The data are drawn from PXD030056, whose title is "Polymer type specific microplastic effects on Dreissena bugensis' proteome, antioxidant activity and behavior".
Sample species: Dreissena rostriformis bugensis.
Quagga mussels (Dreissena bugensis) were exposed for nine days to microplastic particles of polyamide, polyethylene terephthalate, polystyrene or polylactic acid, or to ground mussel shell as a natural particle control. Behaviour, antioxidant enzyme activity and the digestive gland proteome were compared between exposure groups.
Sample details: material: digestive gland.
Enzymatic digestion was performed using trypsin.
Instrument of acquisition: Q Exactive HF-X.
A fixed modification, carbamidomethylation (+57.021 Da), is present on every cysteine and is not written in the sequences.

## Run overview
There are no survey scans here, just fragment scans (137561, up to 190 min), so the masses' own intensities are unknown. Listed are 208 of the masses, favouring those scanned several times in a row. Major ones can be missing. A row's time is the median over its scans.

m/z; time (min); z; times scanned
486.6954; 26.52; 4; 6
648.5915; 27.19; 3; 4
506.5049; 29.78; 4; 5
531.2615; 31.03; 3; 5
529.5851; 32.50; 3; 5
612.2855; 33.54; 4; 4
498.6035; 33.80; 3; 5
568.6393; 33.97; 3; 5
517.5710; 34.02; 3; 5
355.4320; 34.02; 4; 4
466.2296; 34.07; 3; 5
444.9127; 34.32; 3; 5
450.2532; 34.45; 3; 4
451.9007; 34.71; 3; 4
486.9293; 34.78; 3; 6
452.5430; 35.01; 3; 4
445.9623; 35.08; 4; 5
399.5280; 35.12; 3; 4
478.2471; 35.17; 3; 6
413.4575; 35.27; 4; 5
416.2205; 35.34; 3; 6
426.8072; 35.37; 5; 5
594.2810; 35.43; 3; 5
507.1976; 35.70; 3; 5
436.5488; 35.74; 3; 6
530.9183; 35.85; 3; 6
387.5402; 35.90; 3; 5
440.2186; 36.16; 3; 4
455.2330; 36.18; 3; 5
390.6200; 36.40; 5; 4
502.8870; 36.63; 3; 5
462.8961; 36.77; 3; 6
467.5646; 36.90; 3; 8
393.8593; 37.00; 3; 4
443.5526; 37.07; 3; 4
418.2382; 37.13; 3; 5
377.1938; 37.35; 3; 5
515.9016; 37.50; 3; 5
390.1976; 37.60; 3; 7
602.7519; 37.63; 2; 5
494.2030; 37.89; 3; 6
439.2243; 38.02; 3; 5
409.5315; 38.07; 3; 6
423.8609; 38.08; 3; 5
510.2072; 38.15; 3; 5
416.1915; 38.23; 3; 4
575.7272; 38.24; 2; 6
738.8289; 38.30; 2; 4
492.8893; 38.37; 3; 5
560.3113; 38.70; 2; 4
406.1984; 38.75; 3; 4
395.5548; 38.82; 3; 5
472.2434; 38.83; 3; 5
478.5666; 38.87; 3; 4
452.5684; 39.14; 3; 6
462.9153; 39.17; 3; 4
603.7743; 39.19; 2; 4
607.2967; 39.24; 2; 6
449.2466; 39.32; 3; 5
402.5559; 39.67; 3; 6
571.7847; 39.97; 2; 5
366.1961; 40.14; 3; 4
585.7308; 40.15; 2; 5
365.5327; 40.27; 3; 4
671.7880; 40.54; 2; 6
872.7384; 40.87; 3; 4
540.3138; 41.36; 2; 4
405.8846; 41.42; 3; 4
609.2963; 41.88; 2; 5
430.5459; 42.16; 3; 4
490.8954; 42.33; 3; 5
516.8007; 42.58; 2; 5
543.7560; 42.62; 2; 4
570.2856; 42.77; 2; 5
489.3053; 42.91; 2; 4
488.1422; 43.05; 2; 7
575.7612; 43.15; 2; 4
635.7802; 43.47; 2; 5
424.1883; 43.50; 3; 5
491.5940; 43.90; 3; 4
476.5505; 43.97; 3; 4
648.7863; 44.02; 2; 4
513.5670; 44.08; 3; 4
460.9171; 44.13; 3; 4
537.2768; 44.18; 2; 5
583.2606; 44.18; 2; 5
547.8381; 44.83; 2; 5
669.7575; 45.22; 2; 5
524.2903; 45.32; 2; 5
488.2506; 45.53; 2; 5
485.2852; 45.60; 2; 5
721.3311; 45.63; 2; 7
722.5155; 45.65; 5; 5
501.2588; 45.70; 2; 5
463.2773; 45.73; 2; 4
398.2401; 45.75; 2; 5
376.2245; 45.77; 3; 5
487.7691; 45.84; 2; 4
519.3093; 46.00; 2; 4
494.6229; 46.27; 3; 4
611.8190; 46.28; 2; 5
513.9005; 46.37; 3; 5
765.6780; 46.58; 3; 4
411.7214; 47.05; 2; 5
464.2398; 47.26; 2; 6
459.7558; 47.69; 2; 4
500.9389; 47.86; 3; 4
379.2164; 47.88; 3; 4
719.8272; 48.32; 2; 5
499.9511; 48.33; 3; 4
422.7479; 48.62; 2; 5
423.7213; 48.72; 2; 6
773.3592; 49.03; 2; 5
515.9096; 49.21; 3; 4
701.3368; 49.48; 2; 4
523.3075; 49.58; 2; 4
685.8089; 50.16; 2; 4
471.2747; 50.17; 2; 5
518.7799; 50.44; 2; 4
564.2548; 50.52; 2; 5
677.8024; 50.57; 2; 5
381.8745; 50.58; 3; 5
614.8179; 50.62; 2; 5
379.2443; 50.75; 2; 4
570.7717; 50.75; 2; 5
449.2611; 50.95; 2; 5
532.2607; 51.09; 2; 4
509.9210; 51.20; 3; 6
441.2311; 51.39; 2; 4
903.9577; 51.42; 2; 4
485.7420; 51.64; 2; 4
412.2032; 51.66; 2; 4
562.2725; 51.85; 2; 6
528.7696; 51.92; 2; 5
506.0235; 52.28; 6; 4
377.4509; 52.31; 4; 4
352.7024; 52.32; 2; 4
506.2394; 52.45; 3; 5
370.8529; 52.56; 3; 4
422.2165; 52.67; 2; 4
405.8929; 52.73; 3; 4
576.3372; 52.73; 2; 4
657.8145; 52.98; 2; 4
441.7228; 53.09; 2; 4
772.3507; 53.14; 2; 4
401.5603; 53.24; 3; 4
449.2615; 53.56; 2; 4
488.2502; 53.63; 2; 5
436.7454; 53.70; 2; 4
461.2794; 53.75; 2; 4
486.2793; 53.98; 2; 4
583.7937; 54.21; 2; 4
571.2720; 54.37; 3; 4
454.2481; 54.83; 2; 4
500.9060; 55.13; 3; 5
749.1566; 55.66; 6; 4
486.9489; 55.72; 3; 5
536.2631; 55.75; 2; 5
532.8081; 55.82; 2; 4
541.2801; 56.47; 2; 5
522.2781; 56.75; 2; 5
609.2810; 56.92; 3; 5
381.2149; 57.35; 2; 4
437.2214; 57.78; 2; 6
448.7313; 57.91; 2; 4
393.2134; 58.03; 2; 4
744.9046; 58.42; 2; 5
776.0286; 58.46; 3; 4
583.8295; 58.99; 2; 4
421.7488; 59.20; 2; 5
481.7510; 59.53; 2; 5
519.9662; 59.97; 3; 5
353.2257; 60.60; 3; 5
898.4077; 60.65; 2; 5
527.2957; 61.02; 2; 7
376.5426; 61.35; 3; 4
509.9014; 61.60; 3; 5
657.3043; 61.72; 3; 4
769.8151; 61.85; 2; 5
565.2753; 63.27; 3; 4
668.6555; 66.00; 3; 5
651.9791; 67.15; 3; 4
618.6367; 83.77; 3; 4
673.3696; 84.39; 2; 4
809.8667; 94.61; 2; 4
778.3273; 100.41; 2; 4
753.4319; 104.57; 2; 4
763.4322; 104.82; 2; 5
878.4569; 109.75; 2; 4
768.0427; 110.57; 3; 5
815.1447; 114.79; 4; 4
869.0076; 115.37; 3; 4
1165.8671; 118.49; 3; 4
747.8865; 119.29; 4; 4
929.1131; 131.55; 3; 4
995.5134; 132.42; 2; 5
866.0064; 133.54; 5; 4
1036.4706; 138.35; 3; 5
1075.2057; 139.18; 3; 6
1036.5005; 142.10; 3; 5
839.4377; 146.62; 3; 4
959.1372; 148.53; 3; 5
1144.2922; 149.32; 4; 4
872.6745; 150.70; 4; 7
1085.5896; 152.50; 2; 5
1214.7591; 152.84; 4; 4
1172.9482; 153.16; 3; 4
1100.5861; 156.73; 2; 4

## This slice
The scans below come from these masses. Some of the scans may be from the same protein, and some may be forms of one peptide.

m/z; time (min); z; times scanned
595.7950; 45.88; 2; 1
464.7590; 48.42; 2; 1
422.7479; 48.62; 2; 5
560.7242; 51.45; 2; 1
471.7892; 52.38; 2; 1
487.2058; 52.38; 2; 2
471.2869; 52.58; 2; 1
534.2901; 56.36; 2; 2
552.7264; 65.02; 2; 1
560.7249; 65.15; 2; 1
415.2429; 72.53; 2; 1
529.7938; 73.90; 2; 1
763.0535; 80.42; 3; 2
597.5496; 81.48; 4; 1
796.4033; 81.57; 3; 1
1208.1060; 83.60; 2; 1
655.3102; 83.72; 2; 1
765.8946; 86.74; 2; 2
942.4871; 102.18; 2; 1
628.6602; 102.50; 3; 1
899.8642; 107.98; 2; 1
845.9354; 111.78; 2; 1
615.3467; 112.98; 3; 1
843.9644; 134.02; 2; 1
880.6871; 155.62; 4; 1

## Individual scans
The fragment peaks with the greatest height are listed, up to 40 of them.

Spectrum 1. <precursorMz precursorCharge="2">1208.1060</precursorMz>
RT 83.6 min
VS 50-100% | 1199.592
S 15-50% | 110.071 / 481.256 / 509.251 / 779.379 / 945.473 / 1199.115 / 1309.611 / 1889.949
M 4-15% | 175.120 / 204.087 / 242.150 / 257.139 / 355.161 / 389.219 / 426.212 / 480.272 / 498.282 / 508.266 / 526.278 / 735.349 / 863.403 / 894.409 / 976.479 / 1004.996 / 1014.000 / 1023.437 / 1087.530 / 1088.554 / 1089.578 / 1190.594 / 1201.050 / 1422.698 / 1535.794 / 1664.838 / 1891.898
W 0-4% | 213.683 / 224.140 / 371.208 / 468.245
Identified fragments: 175.120 is y1 +R, 779.379 is y7, 894.409 is y8 +D, 1023.437 is y9 +E, 1309.611 is y12 +TGK, 1422.698 is y13 +I, 1535.794 is y14 +L, 1889.949 is y17 +PEQ, 945.473 is y17²⁺, 1014.000 is y18²⁺ +H, 1087.530 is y19²⁺ +F, 242.150 is b2 +QL, 389.219 is b3 +F, 526.278 is b4 +H, 1004.996 is y18-H2O²⁺, 224.140 is b2-H2O, 371.208 is b3-H2O, 508.266 is b4-H2O, 509.251 is b4-NH3, 735.349 is b6-NH3, 863.403 is b7-NH3, 976.479 is b8-NH3, 1089.578 is b9-NH3, 498.282 is a4, 1199.115 is p-H2O²⁺, 1199.592 is p-NH3²⁺, 355.161 is internal PEQ, 468.245 is internal PEQL, 110.071 is immonium H
Leading candidate: QLFHPEQLITGKEDAANNYAR
Match probability: 0.99
Protein: Tubulin alpha chain (DPMN_181465, A0A9D4DCY5, Dreissena polymorpha)

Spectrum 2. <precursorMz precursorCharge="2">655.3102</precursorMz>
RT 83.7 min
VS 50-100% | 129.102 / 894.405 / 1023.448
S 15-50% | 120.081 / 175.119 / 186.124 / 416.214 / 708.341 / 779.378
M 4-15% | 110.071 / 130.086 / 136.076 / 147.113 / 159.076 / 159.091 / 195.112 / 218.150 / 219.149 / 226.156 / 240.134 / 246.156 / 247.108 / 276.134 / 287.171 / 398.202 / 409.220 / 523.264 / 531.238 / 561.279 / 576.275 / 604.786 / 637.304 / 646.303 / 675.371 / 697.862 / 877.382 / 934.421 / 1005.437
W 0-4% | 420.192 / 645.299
Relative to scan 1, the neutral mass is about 1105.59 Da lighter. Recurring here: that scan's y1, y7, y8 and y9.
Identified fragments: 175.119 is y1 +R, 246.156 is y2 +A, 409.220 is y3 +Y, 523.264 is y4 +N, 637.304 is y5 +N, 708.341 is y6 +A, 779.378 is y7 +A, 894.405 is y8 +D, 1023.448 is y9 +E, 576.275 is y10²⁺ +K, 604.786 is y11²⁺ +G, 159.076 is b2 +TG, 287.171 is b3 +K, 416.214 is b4 +E, 531.238 is b5 +D, 877.382 is y8-NH3, 1005.437 is y9-H2O, 398.202 is b4-H2O, 646.303 is p-H2O²⁺, 186.124 is internal GK, 136.076 is immonium Y
Leading candidate: TGKEDAANNYAR
Match probability: 0.99
Protein: Tubulin alpha chain (DPMN_181465, A0A9D4DCY5, Dreissena polymorpha)

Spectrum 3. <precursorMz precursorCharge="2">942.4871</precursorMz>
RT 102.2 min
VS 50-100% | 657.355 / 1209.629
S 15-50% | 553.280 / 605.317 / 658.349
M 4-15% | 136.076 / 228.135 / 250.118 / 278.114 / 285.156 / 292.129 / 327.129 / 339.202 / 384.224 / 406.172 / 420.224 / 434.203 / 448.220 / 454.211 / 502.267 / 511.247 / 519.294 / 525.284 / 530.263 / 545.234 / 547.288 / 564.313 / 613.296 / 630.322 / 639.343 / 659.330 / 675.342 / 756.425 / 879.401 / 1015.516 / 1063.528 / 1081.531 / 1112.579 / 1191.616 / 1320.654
Identified fragments: 657.355 is y7, 756.425 is y8 +V, 1015.516 is y10 +CV, 1112.579 is y11 +P, 1209.629 is y12 +P, 605.317 is y12²⁺, 384.224 is b4, 547.288 is b5 +Y, 675.342 is b6 +Q, 639.343 is y7-H2O, 1191.616 is y12-H2O, 1320.654 is y13-NH3, 530.263 is b5-NH3, 519.294 is a5, 228.135 is internal IN, 250.118 is internal NY-CO, 278.114 is internal NY, 285.156 is internal GIN, 292.129 is internal YQ, 327.129 is internal PGGD, 406.172 is internal NYQ, 448.220 is internal GINY, 454.211 is internal PPCV, 511.247 is internal PGGDLA, 553.280 is internal PPCVV, 136.076 is immonium Y
Leading candidate: VGINYQPPCVVPGGDLAK
Match probability: 0.90
Protein: a variant or close relative of Tubulin alpha chain (DPMN_181465, A0A9D4DCY5, Dreissena polymorpha)

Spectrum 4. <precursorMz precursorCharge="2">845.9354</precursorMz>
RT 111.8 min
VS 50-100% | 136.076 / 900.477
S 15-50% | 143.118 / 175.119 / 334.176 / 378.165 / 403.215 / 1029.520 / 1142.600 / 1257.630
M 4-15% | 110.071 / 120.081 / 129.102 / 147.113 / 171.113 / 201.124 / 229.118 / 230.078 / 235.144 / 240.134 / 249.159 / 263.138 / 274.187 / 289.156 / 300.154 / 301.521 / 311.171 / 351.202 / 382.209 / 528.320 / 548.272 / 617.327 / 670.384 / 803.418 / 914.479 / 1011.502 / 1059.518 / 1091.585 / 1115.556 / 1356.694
Identified fragments: 175.119 is y1 +R, 274.187 is y2 +V, 617.327 is y5 +VDE, 803.418 is y7 +SV, 900.477 is y8 +P, 1029.520 is y9 +E, 1142.600 is y10 +L, 1257.630 is y11 +D, 1356.694 is y12 +V, 171.113 is b2 +AV, 334.176 is b3 +Y, 548.272 is b5 +VD, 1011.502 is y9-H2O, 143.118 is a2, 201.124 is internal DL-CO, 229.118 is internal DL, 235.144 is internal VY-CO, 263.138 is internal VY, 378.165 is internal YVD, 136.076 is immonium Y
Leading candidate: AVYVDLEPSVVDEVR isolated at M+1
Match probability: 0.99
Protein: a variant or close relative of Tubulin alpha chain (DPMN_181465, A0A9D4DCY5, Dreissena polymorpha)

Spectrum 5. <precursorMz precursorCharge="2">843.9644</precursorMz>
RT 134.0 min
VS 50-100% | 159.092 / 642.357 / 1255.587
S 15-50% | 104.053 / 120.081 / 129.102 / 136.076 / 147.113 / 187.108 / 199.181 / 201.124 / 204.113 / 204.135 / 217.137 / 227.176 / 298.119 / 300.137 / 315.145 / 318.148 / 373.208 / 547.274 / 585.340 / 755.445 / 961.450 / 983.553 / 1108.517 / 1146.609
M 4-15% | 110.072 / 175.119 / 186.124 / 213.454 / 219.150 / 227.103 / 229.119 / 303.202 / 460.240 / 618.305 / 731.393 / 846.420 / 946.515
Identified fragments: 147.113 is y1 +K, 204.135 is y2 +G, 303.202 is y3 +V, 585.340 is y6 +PGQ, 642.357 is y7 +G, 755.445 is y8 +L, 983.553 is y10 +DI, 1146.609 is y11 +Y, 227.176 is b2 +LL, 129.102 is y1-H2O, 186.124 is y2-H2O, 187.108 is y2-NH3, 199.181 is a2, 201.124 is internal DI-CO, 229.119 is internal DI, 315.145 is internal WQ, 136.076 is immonium Y, 159.092 is immonium W
Leading candidate: LLWQYDILGPGQVGK
Match probability: 0.99
Protein: SMP-30/Gluconolactonase/LRE-like region domain-containing protein (DPMN_057211, A0A9D4HVT8, Dreissena polymorpha)

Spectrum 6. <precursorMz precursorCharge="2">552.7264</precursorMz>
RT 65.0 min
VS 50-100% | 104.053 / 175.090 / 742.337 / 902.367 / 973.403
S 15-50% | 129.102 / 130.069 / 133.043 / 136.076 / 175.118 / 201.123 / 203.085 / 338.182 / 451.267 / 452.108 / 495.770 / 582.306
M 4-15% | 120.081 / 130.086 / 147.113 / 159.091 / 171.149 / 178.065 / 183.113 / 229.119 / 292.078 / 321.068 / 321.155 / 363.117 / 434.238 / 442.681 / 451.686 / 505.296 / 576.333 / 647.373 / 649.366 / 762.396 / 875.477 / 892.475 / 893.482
Identified fragments: 175.118 is y1 +R, 338.182 is y2 +Y, 451.267 is y3 +L, 582.306 is y4 +M, 742.337 is y5 +C, 902.367 is y6 +C, 451.686 is y6²⁺, 973.403 is y7 +A, 203.085 is b2 +MA, 363.117 is b3 +C, 321.155 is y2-NH3, 434.238 is y3-NH3, 175.090 is a2, 292.078 is internal CM, 321.068 is internal CC, 452.108 is internal CCM, 104.053 is immonium M, 133.043 is immonium C(cam), 136.076 is immonium Y
Leading candidate: MACCMLYR
Match probability: 0.99
Protein: Tubulin alpha chain (DPMN_181465, A0A9D4DCY5, Dreissena polymorpha)

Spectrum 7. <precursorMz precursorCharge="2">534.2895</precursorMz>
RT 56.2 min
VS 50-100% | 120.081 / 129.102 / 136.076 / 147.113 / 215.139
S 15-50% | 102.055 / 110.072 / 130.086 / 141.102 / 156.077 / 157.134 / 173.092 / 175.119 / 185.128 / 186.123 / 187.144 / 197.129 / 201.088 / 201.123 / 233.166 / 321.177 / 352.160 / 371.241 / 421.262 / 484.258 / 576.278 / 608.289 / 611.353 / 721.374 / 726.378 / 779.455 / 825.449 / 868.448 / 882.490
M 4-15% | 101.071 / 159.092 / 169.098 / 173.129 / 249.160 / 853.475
Identified fragments: 147.113 is y1 +K, 611.353 is y5, 726.378 is y6 +D, 825.449 is y7 +V, 129.102 is y1-H2O, 130.086 is y1-NH3, 576.278 is b5-H2O, 102.055 is a1, 215.139 is a2, 352.160 is internal VDH, 110.072 is immonium H
Leading candidate: EIVDHVLDK
Match probability: 0.99
Protein: a variant or close relative of Tubulin alpha chain (DPMN_181465, A0A9D4DCY5, Dreissena polymorpha)

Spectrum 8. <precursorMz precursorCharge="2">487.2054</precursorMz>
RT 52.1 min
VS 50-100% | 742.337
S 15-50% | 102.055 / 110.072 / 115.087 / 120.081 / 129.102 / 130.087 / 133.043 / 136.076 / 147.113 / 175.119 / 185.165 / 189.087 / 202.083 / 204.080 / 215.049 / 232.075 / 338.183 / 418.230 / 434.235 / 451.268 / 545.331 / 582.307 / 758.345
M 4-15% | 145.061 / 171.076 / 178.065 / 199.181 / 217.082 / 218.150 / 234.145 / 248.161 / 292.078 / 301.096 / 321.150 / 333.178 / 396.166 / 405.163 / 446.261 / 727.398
Against scan 6, the neutral mass is about 131.04 Da lighter. Recurring here: that scan's y1, y2, y3, y4 and y5. Shifted by that mass: scan 6's b3 to 232.075 (b2 here).
Identified fragments: 175.119 is y1 +R, 338.183 is y2 +Y, 451.268 is y3 +L, 582.307 is y4 +M, 742.337 is y5 +C, 232.075 is b2 +AC, 204.080 is a2, 292.078 is internal CM, 405.163 is internal CML, 133.043 is immonium C(cam), 136.076 is immonium Y
Leading candidate: ACCMLYR
Match probability: 0.99
Protein: Tubulin alpha chain (DPMN_181465, A0A9D4DCY5, Dreissena polymorpha)

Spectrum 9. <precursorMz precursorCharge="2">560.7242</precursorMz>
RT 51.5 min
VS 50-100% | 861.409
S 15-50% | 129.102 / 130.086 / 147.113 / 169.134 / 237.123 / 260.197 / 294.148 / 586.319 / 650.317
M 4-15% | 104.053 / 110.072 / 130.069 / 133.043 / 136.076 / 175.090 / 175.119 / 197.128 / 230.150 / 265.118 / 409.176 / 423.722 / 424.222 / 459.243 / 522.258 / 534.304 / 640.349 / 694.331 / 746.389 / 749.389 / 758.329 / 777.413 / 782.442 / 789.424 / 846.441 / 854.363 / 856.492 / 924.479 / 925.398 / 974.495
Identified fragments: 175.119 is y1 +R, 758.329 is y5, 534.304 is y4-CH4SO, 694.331 is y5-CH4SO, 854.363 is y6-CH4SO, 925.398 is y7-CH4SO, 175.090 is a2, 104.053 is immonium M, 133.043 is immonium C(cam), 136.076 is immonium Y
Leading candidate: MACCM[Oxidation]LYR
Match probability: 0.45
Protein: Tubulin alpha chain (DPMN_181465, A0A9D4DCY5, Dreissena polymorpha), if the peptide is right

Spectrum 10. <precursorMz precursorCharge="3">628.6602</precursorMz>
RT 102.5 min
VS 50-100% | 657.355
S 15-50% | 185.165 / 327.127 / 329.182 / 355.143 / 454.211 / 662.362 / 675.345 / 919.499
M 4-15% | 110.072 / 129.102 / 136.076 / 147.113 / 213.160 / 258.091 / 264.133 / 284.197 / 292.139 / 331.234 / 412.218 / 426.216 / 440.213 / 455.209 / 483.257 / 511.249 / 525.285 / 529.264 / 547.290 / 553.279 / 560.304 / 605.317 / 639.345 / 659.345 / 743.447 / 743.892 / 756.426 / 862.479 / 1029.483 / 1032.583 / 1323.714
The same neutral mass as scan 3, at another charge and at about the same time. Recurring here: that scan's b5, b6, y7, y8 and y12²⁺.
Identified fragments: 147.113 is y1 +K, 331.234 is y3 +LA, 560.304 is y6 +GGD, 657.355 is y7 +P, 329.182 is y7²⁺, 756.426 is y8 +V, 605.317 is y12²⁺, 547.290 is b5, 675.345 is b6 +Q, 1029.483 is b9 +PPC, 639.345 is y7-H2O, 129.102 is a2, 258.091 is internal PC, 355.143 is internal PPC, 440.213 is internal PGGDL, 454.211 is internal PPCV, 511.249 is internal PGGDLA, 553.279 is internal PPCVV, 136.076 is immonium Y
Leading candidate: VGINYQPPCVVPGGDLAK
Match probability: 0.90
Protein: a variant or close relative of Tubulin alpha chain (DPMN_181465, A0A9D4DCY5, Dreissena polymorpha)
Likely also present: IVAIYPGHLGPVYSLQR (3+), giving 213.160 is b2, 284.197 is b3, 862.479 is y7, 919.499 is y8, 1032.583 is y9, 1323.714 is y12

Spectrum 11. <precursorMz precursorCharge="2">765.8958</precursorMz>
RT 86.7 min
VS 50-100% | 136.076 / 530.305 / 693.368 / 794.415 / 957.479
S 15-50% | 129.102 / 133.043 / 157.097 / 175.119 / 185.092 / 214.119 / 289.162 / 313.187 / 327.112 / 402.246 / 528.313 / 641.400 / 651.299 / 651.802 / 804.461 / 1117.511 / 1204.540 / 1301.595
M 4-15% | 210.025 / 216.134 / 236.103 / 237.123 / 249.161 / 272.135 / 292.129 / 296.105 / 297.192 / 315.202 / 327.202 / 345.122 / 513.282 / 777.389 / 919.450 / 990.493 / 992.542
Identified fragments: 919.450 is y9, 990.493 is y10 +A, 129.102 is y1-H2O
Leading candidate: IAENLAGAEGPVFDK
Match probability: 0.60
Alternative assignments: ASEIRDSGGKQINR (confidence 0.05)
The evidence is split between these peptides.
Protein: SMP-30/Gluconolactonase/LRE-like region domain-containing protein (DPMN_057211, A0A9D4HVT8, Dreissena polymorpha), if the peptide is right

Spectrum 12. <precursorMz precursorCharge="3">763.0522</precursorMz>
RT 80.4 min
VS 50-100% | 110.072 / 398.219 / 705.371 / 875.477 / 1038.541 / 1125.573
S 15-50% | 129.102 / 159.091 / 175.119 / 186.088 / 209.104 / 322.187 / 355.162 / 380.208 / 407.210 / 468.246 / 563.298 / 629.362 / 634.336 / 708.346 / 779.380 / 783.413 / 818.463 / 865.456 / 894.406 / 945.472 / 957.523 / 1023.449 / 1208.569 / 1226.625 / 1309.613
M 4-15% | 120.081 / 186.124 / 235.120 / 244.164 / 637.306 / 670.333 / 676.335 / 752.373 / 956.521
Compared with scan 1, the neutral mass is about 128.06 Da lighter. The peaks in common include scan 1's y1, y7, y8, y9, y12 and y17²⁺. Shifted by that mass: that scan's b4 to 398.219 (b3 here).
Identified fragments: 175.119 is y1 +R, 637.306 is y5, 708.346 is y6 +A, 779.380 is y7 +A, 894.406 is y8 +D, 1023.449 is y9 +E, 1208.569 is y11 +GK, 1309.613 is y12 +T, 945.472 is y17²⁺, 676.335 is y18³⁺ +H, 398.219 is b3 +LFH, 752.373 is b6 +PEQ, 865.456 is b7 +L, 380.208 is b3-H2O, 355.162 is internal PEQ, 468.246 is internal PEQL, 110.072 is immonium H, 120.081 is immonium F
Leading candidate: LFHPEQLITGKEDAANNYAR
Match probability: 0.99
Protein: Tubulin alpha chain (DPMN_181465, A0A9D4DCY5, Dreissena polymorpha)

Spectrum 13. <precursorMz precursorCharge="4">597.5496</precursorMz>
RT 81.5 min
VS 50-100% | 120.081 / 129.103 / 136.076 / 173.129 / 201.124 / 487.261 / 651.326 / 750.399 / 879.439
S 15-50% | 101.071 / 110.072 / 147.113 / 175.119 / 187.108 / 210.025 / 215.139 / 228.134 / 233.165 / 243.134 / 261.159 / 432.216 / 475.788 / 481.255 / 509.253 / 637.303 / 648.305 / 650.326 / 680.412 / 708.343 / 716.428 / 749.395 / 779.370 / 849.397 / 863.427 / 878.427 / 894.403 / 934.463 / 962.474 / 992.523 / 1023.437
Identified fragments: 175.119 is y1 +R, 637.303 is y5, 708.343 is y6 +A, 779.370 is y7 +A, 894.403 is y8 +D, 1023.437 is y9 +E, 648.305 is y12²⁺ +SGK, 509.253 is b4-NH3, 849.397 is b7-NH3, 962.474 is b8-NH3, 481.255 is b8-H2O²⁺, 101.071 is a1, 110.072 is immonium H, 120.081 is immonium F, 136.076 is immonium Y
Leading candidate: QLFHPDQLISGKEDAANNYAR
Match probability: 0.90
Protein: a variant or close relative of Tubulin alpha chain (DPMN_181465, A0A9D4DCY5, Dreissena polymorpha)

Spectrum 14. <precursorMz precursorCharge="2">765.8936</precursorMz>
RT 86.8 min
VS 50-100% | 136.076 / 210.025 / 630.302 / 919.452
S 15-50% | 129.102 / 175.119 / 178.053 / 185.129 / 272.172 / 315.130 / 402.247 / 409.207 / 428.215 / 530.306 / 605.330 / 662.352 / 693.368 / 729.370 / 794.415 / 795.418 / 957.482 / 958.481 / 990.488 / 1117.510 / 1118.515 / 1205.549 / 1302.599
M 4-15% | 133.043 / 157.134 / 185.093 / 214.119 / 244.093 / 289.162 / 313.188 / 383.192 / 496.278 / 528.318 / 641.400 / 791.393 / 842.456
Identified fragments: 409.207 is y3 +FDK, 605.330 is y5 +PV, 662.352 is y6 +G, 791.393 is y7 +E, 919.452 is y9 +GA, 990.488 is y10 +A, 185.129 is b2 +IA, 428.215 is b4 +EN, 129.102 is y1-H2O, 157.134 is a2, 313.188 is internal LAGA, 315.130 is internal AEN, 383.192 is internal EGPV
Leading candidate: IAENLAGAEGPVFDK
Match probability: 0.99
Protein: SMP-30/Gluconolactonase/LRE-like region domain-containing protein (DPMN_057211, A0A9D4HVT8, Dreissena polymorpha)

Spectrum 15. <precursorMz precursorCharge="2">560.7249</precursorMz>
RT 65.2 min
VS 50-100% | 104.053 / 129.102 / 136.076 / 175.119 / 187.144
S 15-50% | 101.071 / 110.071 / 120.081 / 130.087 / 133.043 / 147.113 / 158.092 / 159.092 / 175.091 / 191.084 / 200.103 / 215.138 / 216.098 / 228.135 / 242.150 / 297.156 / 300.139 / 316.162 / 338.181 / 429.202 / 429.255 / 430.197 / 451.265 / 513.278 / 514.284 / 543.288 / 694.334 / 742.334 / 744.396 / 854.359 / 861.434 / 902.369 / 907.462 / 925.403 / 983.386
Identified fragments: 175.119 is y1 +R, 338.181 is y2 +Y, 451.265 is y3 +L, 742.334 is y5 +CM, 902.369 is y6 +C, 158.092 is y1-NH3, 191.084 is a2, 104.053 is immonium M, 133.043 is immonium C(cam), 136.076 is immonium Y
Leading candidate: M[Oxidation]ACCMLYR
Match probability: 0.40
Protein: Tubulin alpha chain (DPMN_181465, A0A9D4DCY5, Dreissena polymorpha), if the peptide is right

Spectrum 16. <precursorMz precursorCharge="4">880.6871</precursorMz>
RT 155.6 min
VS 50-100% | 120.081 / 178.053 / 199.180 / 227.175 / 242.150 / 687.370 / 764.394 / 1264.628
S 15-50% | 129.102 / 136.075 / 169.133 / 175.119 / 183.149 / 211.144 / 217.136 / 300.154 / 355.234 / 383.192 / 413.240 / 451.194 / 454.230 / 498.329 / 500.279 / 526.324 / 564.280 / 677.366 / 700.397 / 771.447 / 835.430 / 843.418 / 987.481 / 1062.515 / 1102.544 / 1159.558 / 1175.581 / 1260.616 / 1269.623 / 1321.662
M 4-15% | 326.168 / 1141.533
Identified fragments: 175.119 is y1 +R, 451.194 is y3 +M[Oxidation]E, 564.280 is y4 +L, 677.366 is y5 +L, 764.394 is y6 +S, 835.430 is y7 +A, 987.481 is b9, 500.279 is y4-CH4SO, 700.397 is y6-CH4SO, 1159.558 is b22-H2O²⁺, 300.154 is internal LAD, 120.081 is immonium F
Leading candidate: KLADQCTGLQGFLIFHSFGGGTGSGFASLLM[Oxidation]ER isolated at M+1
Match probability: 0.60
Protein: a variant or close relative of Tubulin alpha chain (DPMN_181465, A0A9D4DCY5, Dreissena polymorpha), if the peptide is right

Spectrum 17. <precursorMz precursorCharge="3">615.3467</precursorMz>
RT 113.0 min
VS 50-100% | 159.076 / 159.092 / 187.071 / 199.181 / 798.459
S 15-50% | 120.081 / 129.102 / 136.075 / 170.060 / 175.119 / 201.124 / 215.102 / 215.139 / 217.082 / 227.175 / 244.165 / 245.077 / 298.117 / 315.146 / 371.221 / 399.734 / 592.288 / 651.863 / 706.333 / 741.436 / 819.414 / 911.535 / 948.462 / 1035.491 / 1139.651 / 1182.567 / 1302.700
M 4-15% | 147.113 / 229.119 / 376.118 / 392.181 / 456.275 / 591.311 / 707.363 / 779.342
Identified fragments: 175.119 is y1 +R, 741.436 is y7, 371.221 is y7²⁺, 798.459 is y8 +G, 399.734 is y8²⁺, 911.535 is y9 +L, 456.275 is y9²⁺, 1139.651 is y11 +DI, 651.863 is y12²⁺ +Y, 227.175 is b2 +LL, 199.181 is a2, 201.124 is internal DI-CO, 229.119 is internal DI, 315.146 is internal WQ, 392.181 is internal YDI, 136.075 is immonium Y, 159.092 is immonium W
Leading candidate: LLWQYDILGPGQVGKR isolated at M+1
Match probability: 0.99
Protein: SMP-30/Gluconolactonase/LRE-like region domain-containing protein (DPMN_057211, A0A9D4HVT8, Dreissena polymorpha)

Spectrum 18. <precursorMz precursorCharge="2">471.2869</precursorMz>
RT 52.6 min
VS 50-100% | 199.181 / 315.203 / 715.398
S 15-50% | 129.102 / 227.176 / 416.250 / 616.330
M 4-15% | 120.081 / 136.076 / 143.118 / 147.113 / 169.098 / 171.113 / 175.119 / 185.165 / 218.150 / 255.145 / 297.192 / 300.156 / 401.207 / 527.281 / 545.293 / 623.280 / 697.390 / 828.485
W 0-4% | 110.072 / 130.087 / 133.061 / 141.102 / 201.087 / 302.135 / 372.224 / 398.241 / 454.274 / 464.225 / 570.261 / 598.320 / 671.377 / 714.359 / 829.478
Identified fragments: 147.113 is y1 +K, 218.150 is y2 +A, 315.203 is y3 +P, 416.250 is y4 +T, 545.293 is y5 +E, 616.330 is y6 +A, 715.398 is y7 +V, 828.485 is y8 +I, 227.176 is b2 +LI, 129.102 is y1-H2O, 130.087 is y1-NH3, 297.192 is y3-H2O, 398.241 is y4-H2O, 527.281 is y5-H2O, 598.320 is y6-H2O, 300.156 is y6-NH3²⁺, 697.390 is y7-H2O, 199.181 is a2, 141.102 is internal PA-CO, 143.118 is internal VA-CO, 169.098 is internal PA, 171.113 is internal VA, 201.087 is internal AE, 302.135 is internal AET
Leading candidate: LIVAETPAK
Match probability: 0.99
Protein: SMP-30/Gluconolactonase/LRE-like region domain-containing protein (DPMN_057211, A0A9D4HVT8, Dreissena polymorpha)

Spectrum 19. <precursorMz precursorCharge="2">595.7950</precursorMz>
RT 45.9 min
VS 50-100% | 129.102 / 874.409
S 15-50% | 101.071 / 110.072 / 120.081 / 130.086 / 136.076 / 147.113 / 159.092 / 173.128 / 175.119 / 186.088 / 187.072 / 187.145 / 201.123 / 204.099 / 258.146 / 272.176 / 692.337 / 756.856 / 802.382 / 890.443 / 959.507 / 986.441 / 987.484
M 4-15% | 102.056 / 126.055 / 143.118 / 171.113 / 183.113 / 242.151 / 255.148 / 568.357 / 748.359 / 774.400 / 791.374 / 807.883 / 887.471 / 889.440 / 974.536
Identified fragments: 204.099 is y2 +QG, 874.409 is b8, 987.484 is b9 +L, 186.088 is y2-H2O, 187.072 is y2-NH3, 101.071 is immonium Q
Leading candidate: KLADQCTGLQG
Match probability: 0.60
Protein: Tubulin alpha chain (DPMN_181465, A0A9D4DCY5, Dreissena polymorpha), if the peptide is right

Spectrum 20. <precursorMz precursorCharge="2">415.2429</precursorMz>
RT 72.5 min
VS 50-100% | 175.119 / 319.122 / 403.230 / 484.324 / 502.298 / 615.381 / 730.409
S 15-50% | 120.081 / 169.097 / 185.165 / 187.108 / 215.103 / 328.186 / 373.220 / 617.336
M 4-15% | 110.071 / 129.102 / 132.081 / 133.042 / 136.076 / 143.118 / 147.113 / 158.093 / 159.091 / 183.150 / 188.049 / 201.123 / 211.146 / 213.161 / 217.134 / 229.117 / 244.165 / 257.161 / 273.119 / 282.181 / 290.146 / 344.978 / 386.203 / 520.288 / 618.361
Identified fragments: 175.119 is y1 +R, 290.146 is y2 +D, 403.230 is y3 +L, 502.298 is y4 +V, 615.381 is y5 +L, 730.409 is y6 +D, 215.103 is b2 +VD, 328.186 is b3 +L, 158.093 is y1-NH3, 273.119 is y2-NH3, 386.203 is y3-NH3, 187.108 is a2, 185.165 is internal LV-CO, 201.123 is internal DL-CO, 213.161 is internal LV, 229.117 is internal DL
Leading candidate: VDLVLDR
Match probability: 0.99
Protein: Tubulin alpha chain (DPMN_181465, A0A9D4DCY5, Dreissena polymorpha)

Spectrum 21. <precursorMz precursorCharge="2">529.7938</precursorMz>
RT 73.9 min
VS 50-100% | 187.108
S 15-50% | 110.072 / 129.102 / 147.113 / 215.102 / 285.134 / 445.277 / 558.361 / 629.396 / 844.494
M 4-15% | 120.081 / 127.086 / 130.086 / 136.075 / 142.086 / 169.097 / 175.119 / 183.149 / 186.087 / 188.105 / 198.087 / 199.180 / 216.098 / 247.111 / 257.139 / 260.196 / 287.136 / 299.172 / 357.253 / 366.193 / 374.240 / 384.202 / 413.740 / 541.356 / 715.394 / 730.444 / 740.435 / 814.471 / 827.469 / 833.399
Identified fragments: 147.113 is y1 +K, 260.196 is y2 +I, 374.240 is y3 +N, 445.277 is y4 +A, 558.361 is y5 +I, 629.396 is y6 +A, 730.444 is y7 +T, 844.494 is y8 +N, 215.102 is b2 +DV, 129.102 is y1-H2O, 130.086 is y1-NH3, 827.469 is y8-NH3, 413.740 is y8-H2O²⁺, 187.108 is a2, 186.087 is internal AN, 188.105 is internal NT-CO, 198.087 is internal NT-H2O, 216.098 is internal NT, 287.136 is internal NTA, 299.172 is internal IAN
Leading candidate: DVNTAIANIK
Match probability: 0.99
Protein: a variant or close relative of Tubulin alpha chain (DPMN_181465, A0A9D4DCY5, Dreissena polymorpha)

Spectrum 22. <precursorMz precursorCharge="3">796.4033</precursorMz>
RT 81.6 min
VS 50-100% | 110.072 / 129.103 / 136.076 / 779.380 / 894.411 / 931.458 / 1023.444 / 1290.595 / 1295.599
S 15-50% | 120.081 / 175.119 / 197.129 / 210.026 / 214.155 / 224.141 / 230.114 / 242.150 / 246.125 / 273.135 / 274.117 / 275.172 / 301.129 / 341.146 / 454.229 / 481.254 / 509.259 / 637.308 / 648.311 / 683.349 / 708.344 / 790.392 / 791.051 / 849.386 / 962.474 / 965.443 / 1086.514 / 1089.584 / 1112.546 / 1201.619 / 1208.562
Same neutral mass as scan 13, in a different charge state and at about the same time. Shared peaks include scan 13's y1, y5, y6, y7, y8 and y9.
Identified fragments: 175.119 is y1 +R, 637.308 is y5, 708.344 is y6 +A, 779.380 is y7 +A, 894.411 is y8 +D, 1023.444 is y9 +E, 1208.562 is y11 +GK, 1295.599 is y12 +S, 931.458 is y17²⁺, 242.150 is b2 +QL, 224.141 is b2-H2O, 849.386 is b7-NH3, 962.474 is b8-NH3, 481.254 is b8-H2O²⁺, 214.155 is a2, 790.392 is p-H2O³⁺, 341.146 is internal PDQ, 454.229 is internal PDQL, 110.072 is immonium H, 120.081 is immonium F, 136.076 is immonium Y
Leading candidate: QLFHPDQLISGKEDAANNYAR
Match probability: 0.90
Protein: a variant or close relative of Tubulin alpha chain (DPMN_181465, A0A9D4DCY5, Dreissena polymorpha)

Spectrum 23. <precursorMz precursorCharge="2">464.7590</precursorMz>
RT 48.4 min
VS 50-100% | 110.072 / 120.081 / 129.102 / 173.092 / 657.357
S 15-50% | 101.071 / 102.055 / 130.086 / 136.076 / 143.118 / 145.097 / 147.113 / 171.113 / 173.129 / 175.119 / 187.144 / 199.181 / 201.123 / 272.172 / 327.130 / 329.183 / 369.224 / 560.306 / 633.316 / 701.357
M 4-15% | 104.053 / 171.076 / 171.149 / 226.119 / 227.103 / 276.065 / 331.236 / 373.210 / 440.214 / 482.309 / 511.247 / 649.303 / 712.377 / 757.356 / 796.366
Identified fragments: 147.113 is y1 +K, 331.236 is y3 +LA, 560.306 is y6 +GGD, 657.357 is y7 +P, 329.183 is y7²⁺, 173.092 is b2 +TA, 129.102 is y1-H2O, 130.086 is y1-NH3, 201.123 is y2-NH3, 145.097 is a2, 327.130 is internal PGGD, 440.214 is internal PGGDL
Leading candidate: TAVPGGDLAK
Match probability: 0.99
Protein: a variant or close relative of Tubulin alpha chain (DPMN_181465, A0A9D4DCY5, Dreissena polymorpha)

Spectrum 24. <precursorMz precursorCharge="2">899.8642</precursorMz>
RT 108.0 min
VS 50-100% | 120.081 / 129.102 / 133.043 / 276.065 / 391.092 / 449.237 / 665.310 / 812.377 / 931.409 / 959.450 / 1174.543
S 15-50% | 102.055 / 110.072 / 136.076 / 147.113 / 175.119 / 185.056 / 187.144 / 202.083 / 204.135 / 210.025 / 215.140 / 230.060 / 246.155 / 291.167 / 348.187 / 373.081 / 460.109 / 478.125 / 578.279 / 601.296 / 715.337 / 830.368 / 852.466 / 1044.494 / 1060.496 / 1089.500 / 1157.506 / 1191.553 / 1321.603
Identified fragments: 147.113 is y1 +K, 204.135 is y2 +G, 291.167 is y3 +S, 348.187 is y4 +G, 449.237 is y5 +T, 578.279 is y6 +E, 665.310 is y7 +S, 812.377 is y8 +F, 959.450 is y9 +F, 1060.496 is y10 +T, 1174.543 is y11 +N, 1321.603 is y12 +F, 276.065 is b2 +CD, 391.092 is b3 +D, 478.125 is b4 +S, 129.102 is y1-H2O, 1157.506 is y11-NH3, 373.081 is b3-H2O, 460.109 is b4-H2O, 133.043 is a1, 202.083 is internal GSG, 102.055 is immonium E, 120.081 is immonium F
Leading candidate: CDDSFNTFFSETGSGK
Match probability: 0.99
Protein: a variant or close relative of Tubulin alpha chain (DPMN_181465, A0A9D4DCY5, Dreissena polymorpha)

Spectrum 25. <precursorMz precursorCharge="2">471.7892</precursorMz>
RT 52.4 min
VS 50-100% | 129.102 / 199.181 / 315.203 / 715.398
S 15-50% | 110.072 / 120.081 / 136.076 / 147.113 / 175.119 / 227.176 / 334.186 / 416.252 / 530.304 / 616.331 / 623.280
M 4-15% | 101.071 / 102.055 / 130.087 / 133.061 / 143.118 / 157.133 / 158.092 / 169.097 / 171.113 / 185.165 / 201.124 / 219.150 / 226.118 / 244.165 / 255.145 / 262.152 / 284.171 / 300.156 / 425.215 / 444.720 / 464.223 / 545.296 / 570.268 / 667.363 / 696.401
Identified fragments: 147.113 is y1 +K, 315.203 is y3 +PA, 416.252 is y4 +T, 545.296 is y5 +E, 616.331 is y6 +A, 715.398 is y7 +V, 227.176 is b2 +LI, 129.102 is y1-H2O, 130.087 is y1-NH3, 201.124 is y2-NH3, 300.156 is y6-NH3²⁺, 199.181 is a2, 143.118 is internal VA-CO, 169.097 is internal PA, 171.113 is internal VA, 102.055 is immonium E
Leading candidate: LIVAETPAK isolated at M+1
Match probability: 0.99
Protein: SMP-30/Gluconolactonase/LRE-like region domain-containing protein (DPMN_057211, A0A9D4HVT8, Dreissena polymorpha)

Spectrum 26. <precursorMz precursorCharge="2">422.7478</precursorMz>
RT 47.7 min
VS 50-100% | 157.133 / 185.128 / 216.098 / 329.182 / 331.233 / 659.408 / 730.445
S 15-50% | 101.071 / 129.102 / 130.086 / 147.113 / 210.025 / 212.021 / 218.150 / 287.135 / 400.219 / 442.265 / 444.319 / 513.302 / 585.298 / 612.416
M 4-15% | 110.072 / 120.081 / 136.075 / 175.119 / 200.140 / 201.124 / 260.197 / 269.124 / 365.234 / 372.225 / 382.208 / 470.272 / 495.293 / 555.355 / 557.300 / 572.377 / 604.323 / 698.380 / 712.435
Relative to scan 21, this peptide measures about 214.09 Da lighter. The peaks in common include scan 21's y1, y2 and y7.
Identified fragments: 147.113 is y1 +K, 260.197 is y2 +I, 730.445 is y7, 216.098 is b2 +NT, 287.135 is b3 +A, 400.219 is b4 +I, 585.298 is b6 +AN, 698.380 is b7 +I, 129.102 is y1-H2O, 130.086 is y1-NH3, 712.435 is y7-H2O, 269.124 is b3-H2O, 382.208 is b4-H2O, 372.225 is a4, 557.300 is a6
Leading candidate: NTAIANIK
Match probability: 0.98
Protein: a variant or close relative of Tubulin alpha chain (DPMN_181465, A0A9D4DCY5, Dreissena polymorpha)

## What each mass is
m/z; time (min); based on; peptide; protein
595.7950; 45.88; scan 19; KLADQCTGLQG (uncertain); Tubulin alpha chain (A0A9D4DCY5), if the peptide is right
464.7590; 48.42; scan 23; TAVPGGDLAK; a variant or close relative of Tubulin alpha chain (A0A9D4DCY5)
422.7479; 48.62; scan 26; NTAIANIK; a variant or close relative of Tubulin alpha chain (A0A9D4DCY5)
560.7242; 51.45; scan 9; MACCM[Oxidation]LYR (only a guess); Tubulin alpha chain (A0A9D4DCY5), if the peptide is right
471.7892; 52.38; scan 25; LIVAETPAK isolated at M+1; SMP-30/Gluconolactonase/LRE-like region domain-containing protein (A0A9D4HVT8)
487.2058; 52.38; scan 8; ACCMLYR; Tubulin alpha chain (A0A9D4DCY5)
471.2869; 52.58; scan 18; LIVAETPAK; SMP-30/Gluconolactonase/LRE-like region domain-containing protein (A0A9D4HVT8)
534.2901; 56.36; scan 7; EIVDHVLDK; a variant or close relative of Tubulin alpha chain (A0A9D4DCY5)
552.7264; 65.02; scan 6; MACCMLYR; Tubulin alpha chain (A0A9D4DCY5)
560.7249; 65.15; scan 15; M[Oxidation]ACCMLYR (only a guess); Tubulin alpha chain (A0A9D4DCY5), if the peptide is right
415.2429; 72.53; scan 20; VDLVLDR; Tubulin alpha chain (A0A9D4DCY5)
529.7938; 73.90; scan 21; DVNTAIANIK; a variant or close relative of Tubulin alpha chain (A0A9D4DCY5)
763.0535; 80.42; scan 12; LFHPEQLITGKEDAANNYAR; Tubulin alpha chain (A0A9D4DCY5)
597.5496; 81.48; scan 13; QLFHPDQLISGKEDAANNYAR; a variant or close relative of Tubulin alpha chain (A0A9D4DCY5)
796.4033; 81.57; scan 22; QLFHPDQLISGKEDAANNYAR; a variant or close relative of Tubulin alpha chain (A0A9D4DCY5)
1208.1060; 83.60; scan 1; QLFHPEQLITGKEDAANNYAR; Tubulin alpha chain (A0A9D4DCY5)
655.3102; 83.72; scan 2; TGKEDAANNYAR; Tubulin alpha chain (A0A9D4DCY5)
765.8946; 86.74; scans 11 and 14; IAENLAGAEGPVFDK; SMP-30/Gluconolactonase/LRE-like region domain-containing protein (A0A9D4HVT8)
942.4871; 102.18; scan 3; VGINYQPPCVVPGGDLAK; a variant or close relative of Tubulin alpha chain (A0A9D4DCY5)
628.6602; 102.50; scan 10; VGINYQPPCVVPGGDLAK; a variant or close relative of Tubulin alpha chain (A0A9D4DCY5)
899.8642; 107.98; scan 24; CDDSFNTFFSETGSGK; a variant or close relative of Tubulin alpha chain (A0A9D4DCY5)
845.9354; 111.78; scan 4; AVYVDLEPSVVDEVR isolated at M+1; a variant or close relative of Tubulin alpha chain (A0A9D4DCY5)
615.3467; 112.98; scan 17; LLWQYDILGPGQVGKR isolated at M+1; SMP-30/Gluconolactonase/LRE-like region domain-containing protein (A0A9D4HVT8)
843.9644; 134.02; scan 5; LLWQYDILGPGQVGK; SMP-30/Gluconolactonase/LRE-like region domain-containing protein (A0A9D4HVT8)
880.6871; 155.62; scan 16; KLADQCTGLQGFLIFHSFGGGTGSGFASLLM[Oxidation]ER isolated at M+1 (uncertain); a variant or close relative of Tubulin alpha chain (A0A9D4DCY5), if the peptide is right

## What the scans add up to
- Scans 1, 2, 3, 4, 6, 7, 8, 10, 12, 13, 20, 21, 22, 23, 24 and 26: 14 peptides of Tubulin alpha chain (DPMN_181465, A0A9D4DCY5, Dreissena polymorpha) or of its close relatives. Scans 9, 15, 16 and 19 may belong here too.
- Scans 5, 14, 17, 18 and 25: 4 peptides of SMP-30/Gluconolactonase/LRE-like region domain-containing protein (DPMN_057211, A0A9D4HVT8, Dreissena polymorpha). These scans cover residues 14-28 and 191-215 of its 309 residues. Scan 11 may belong here too.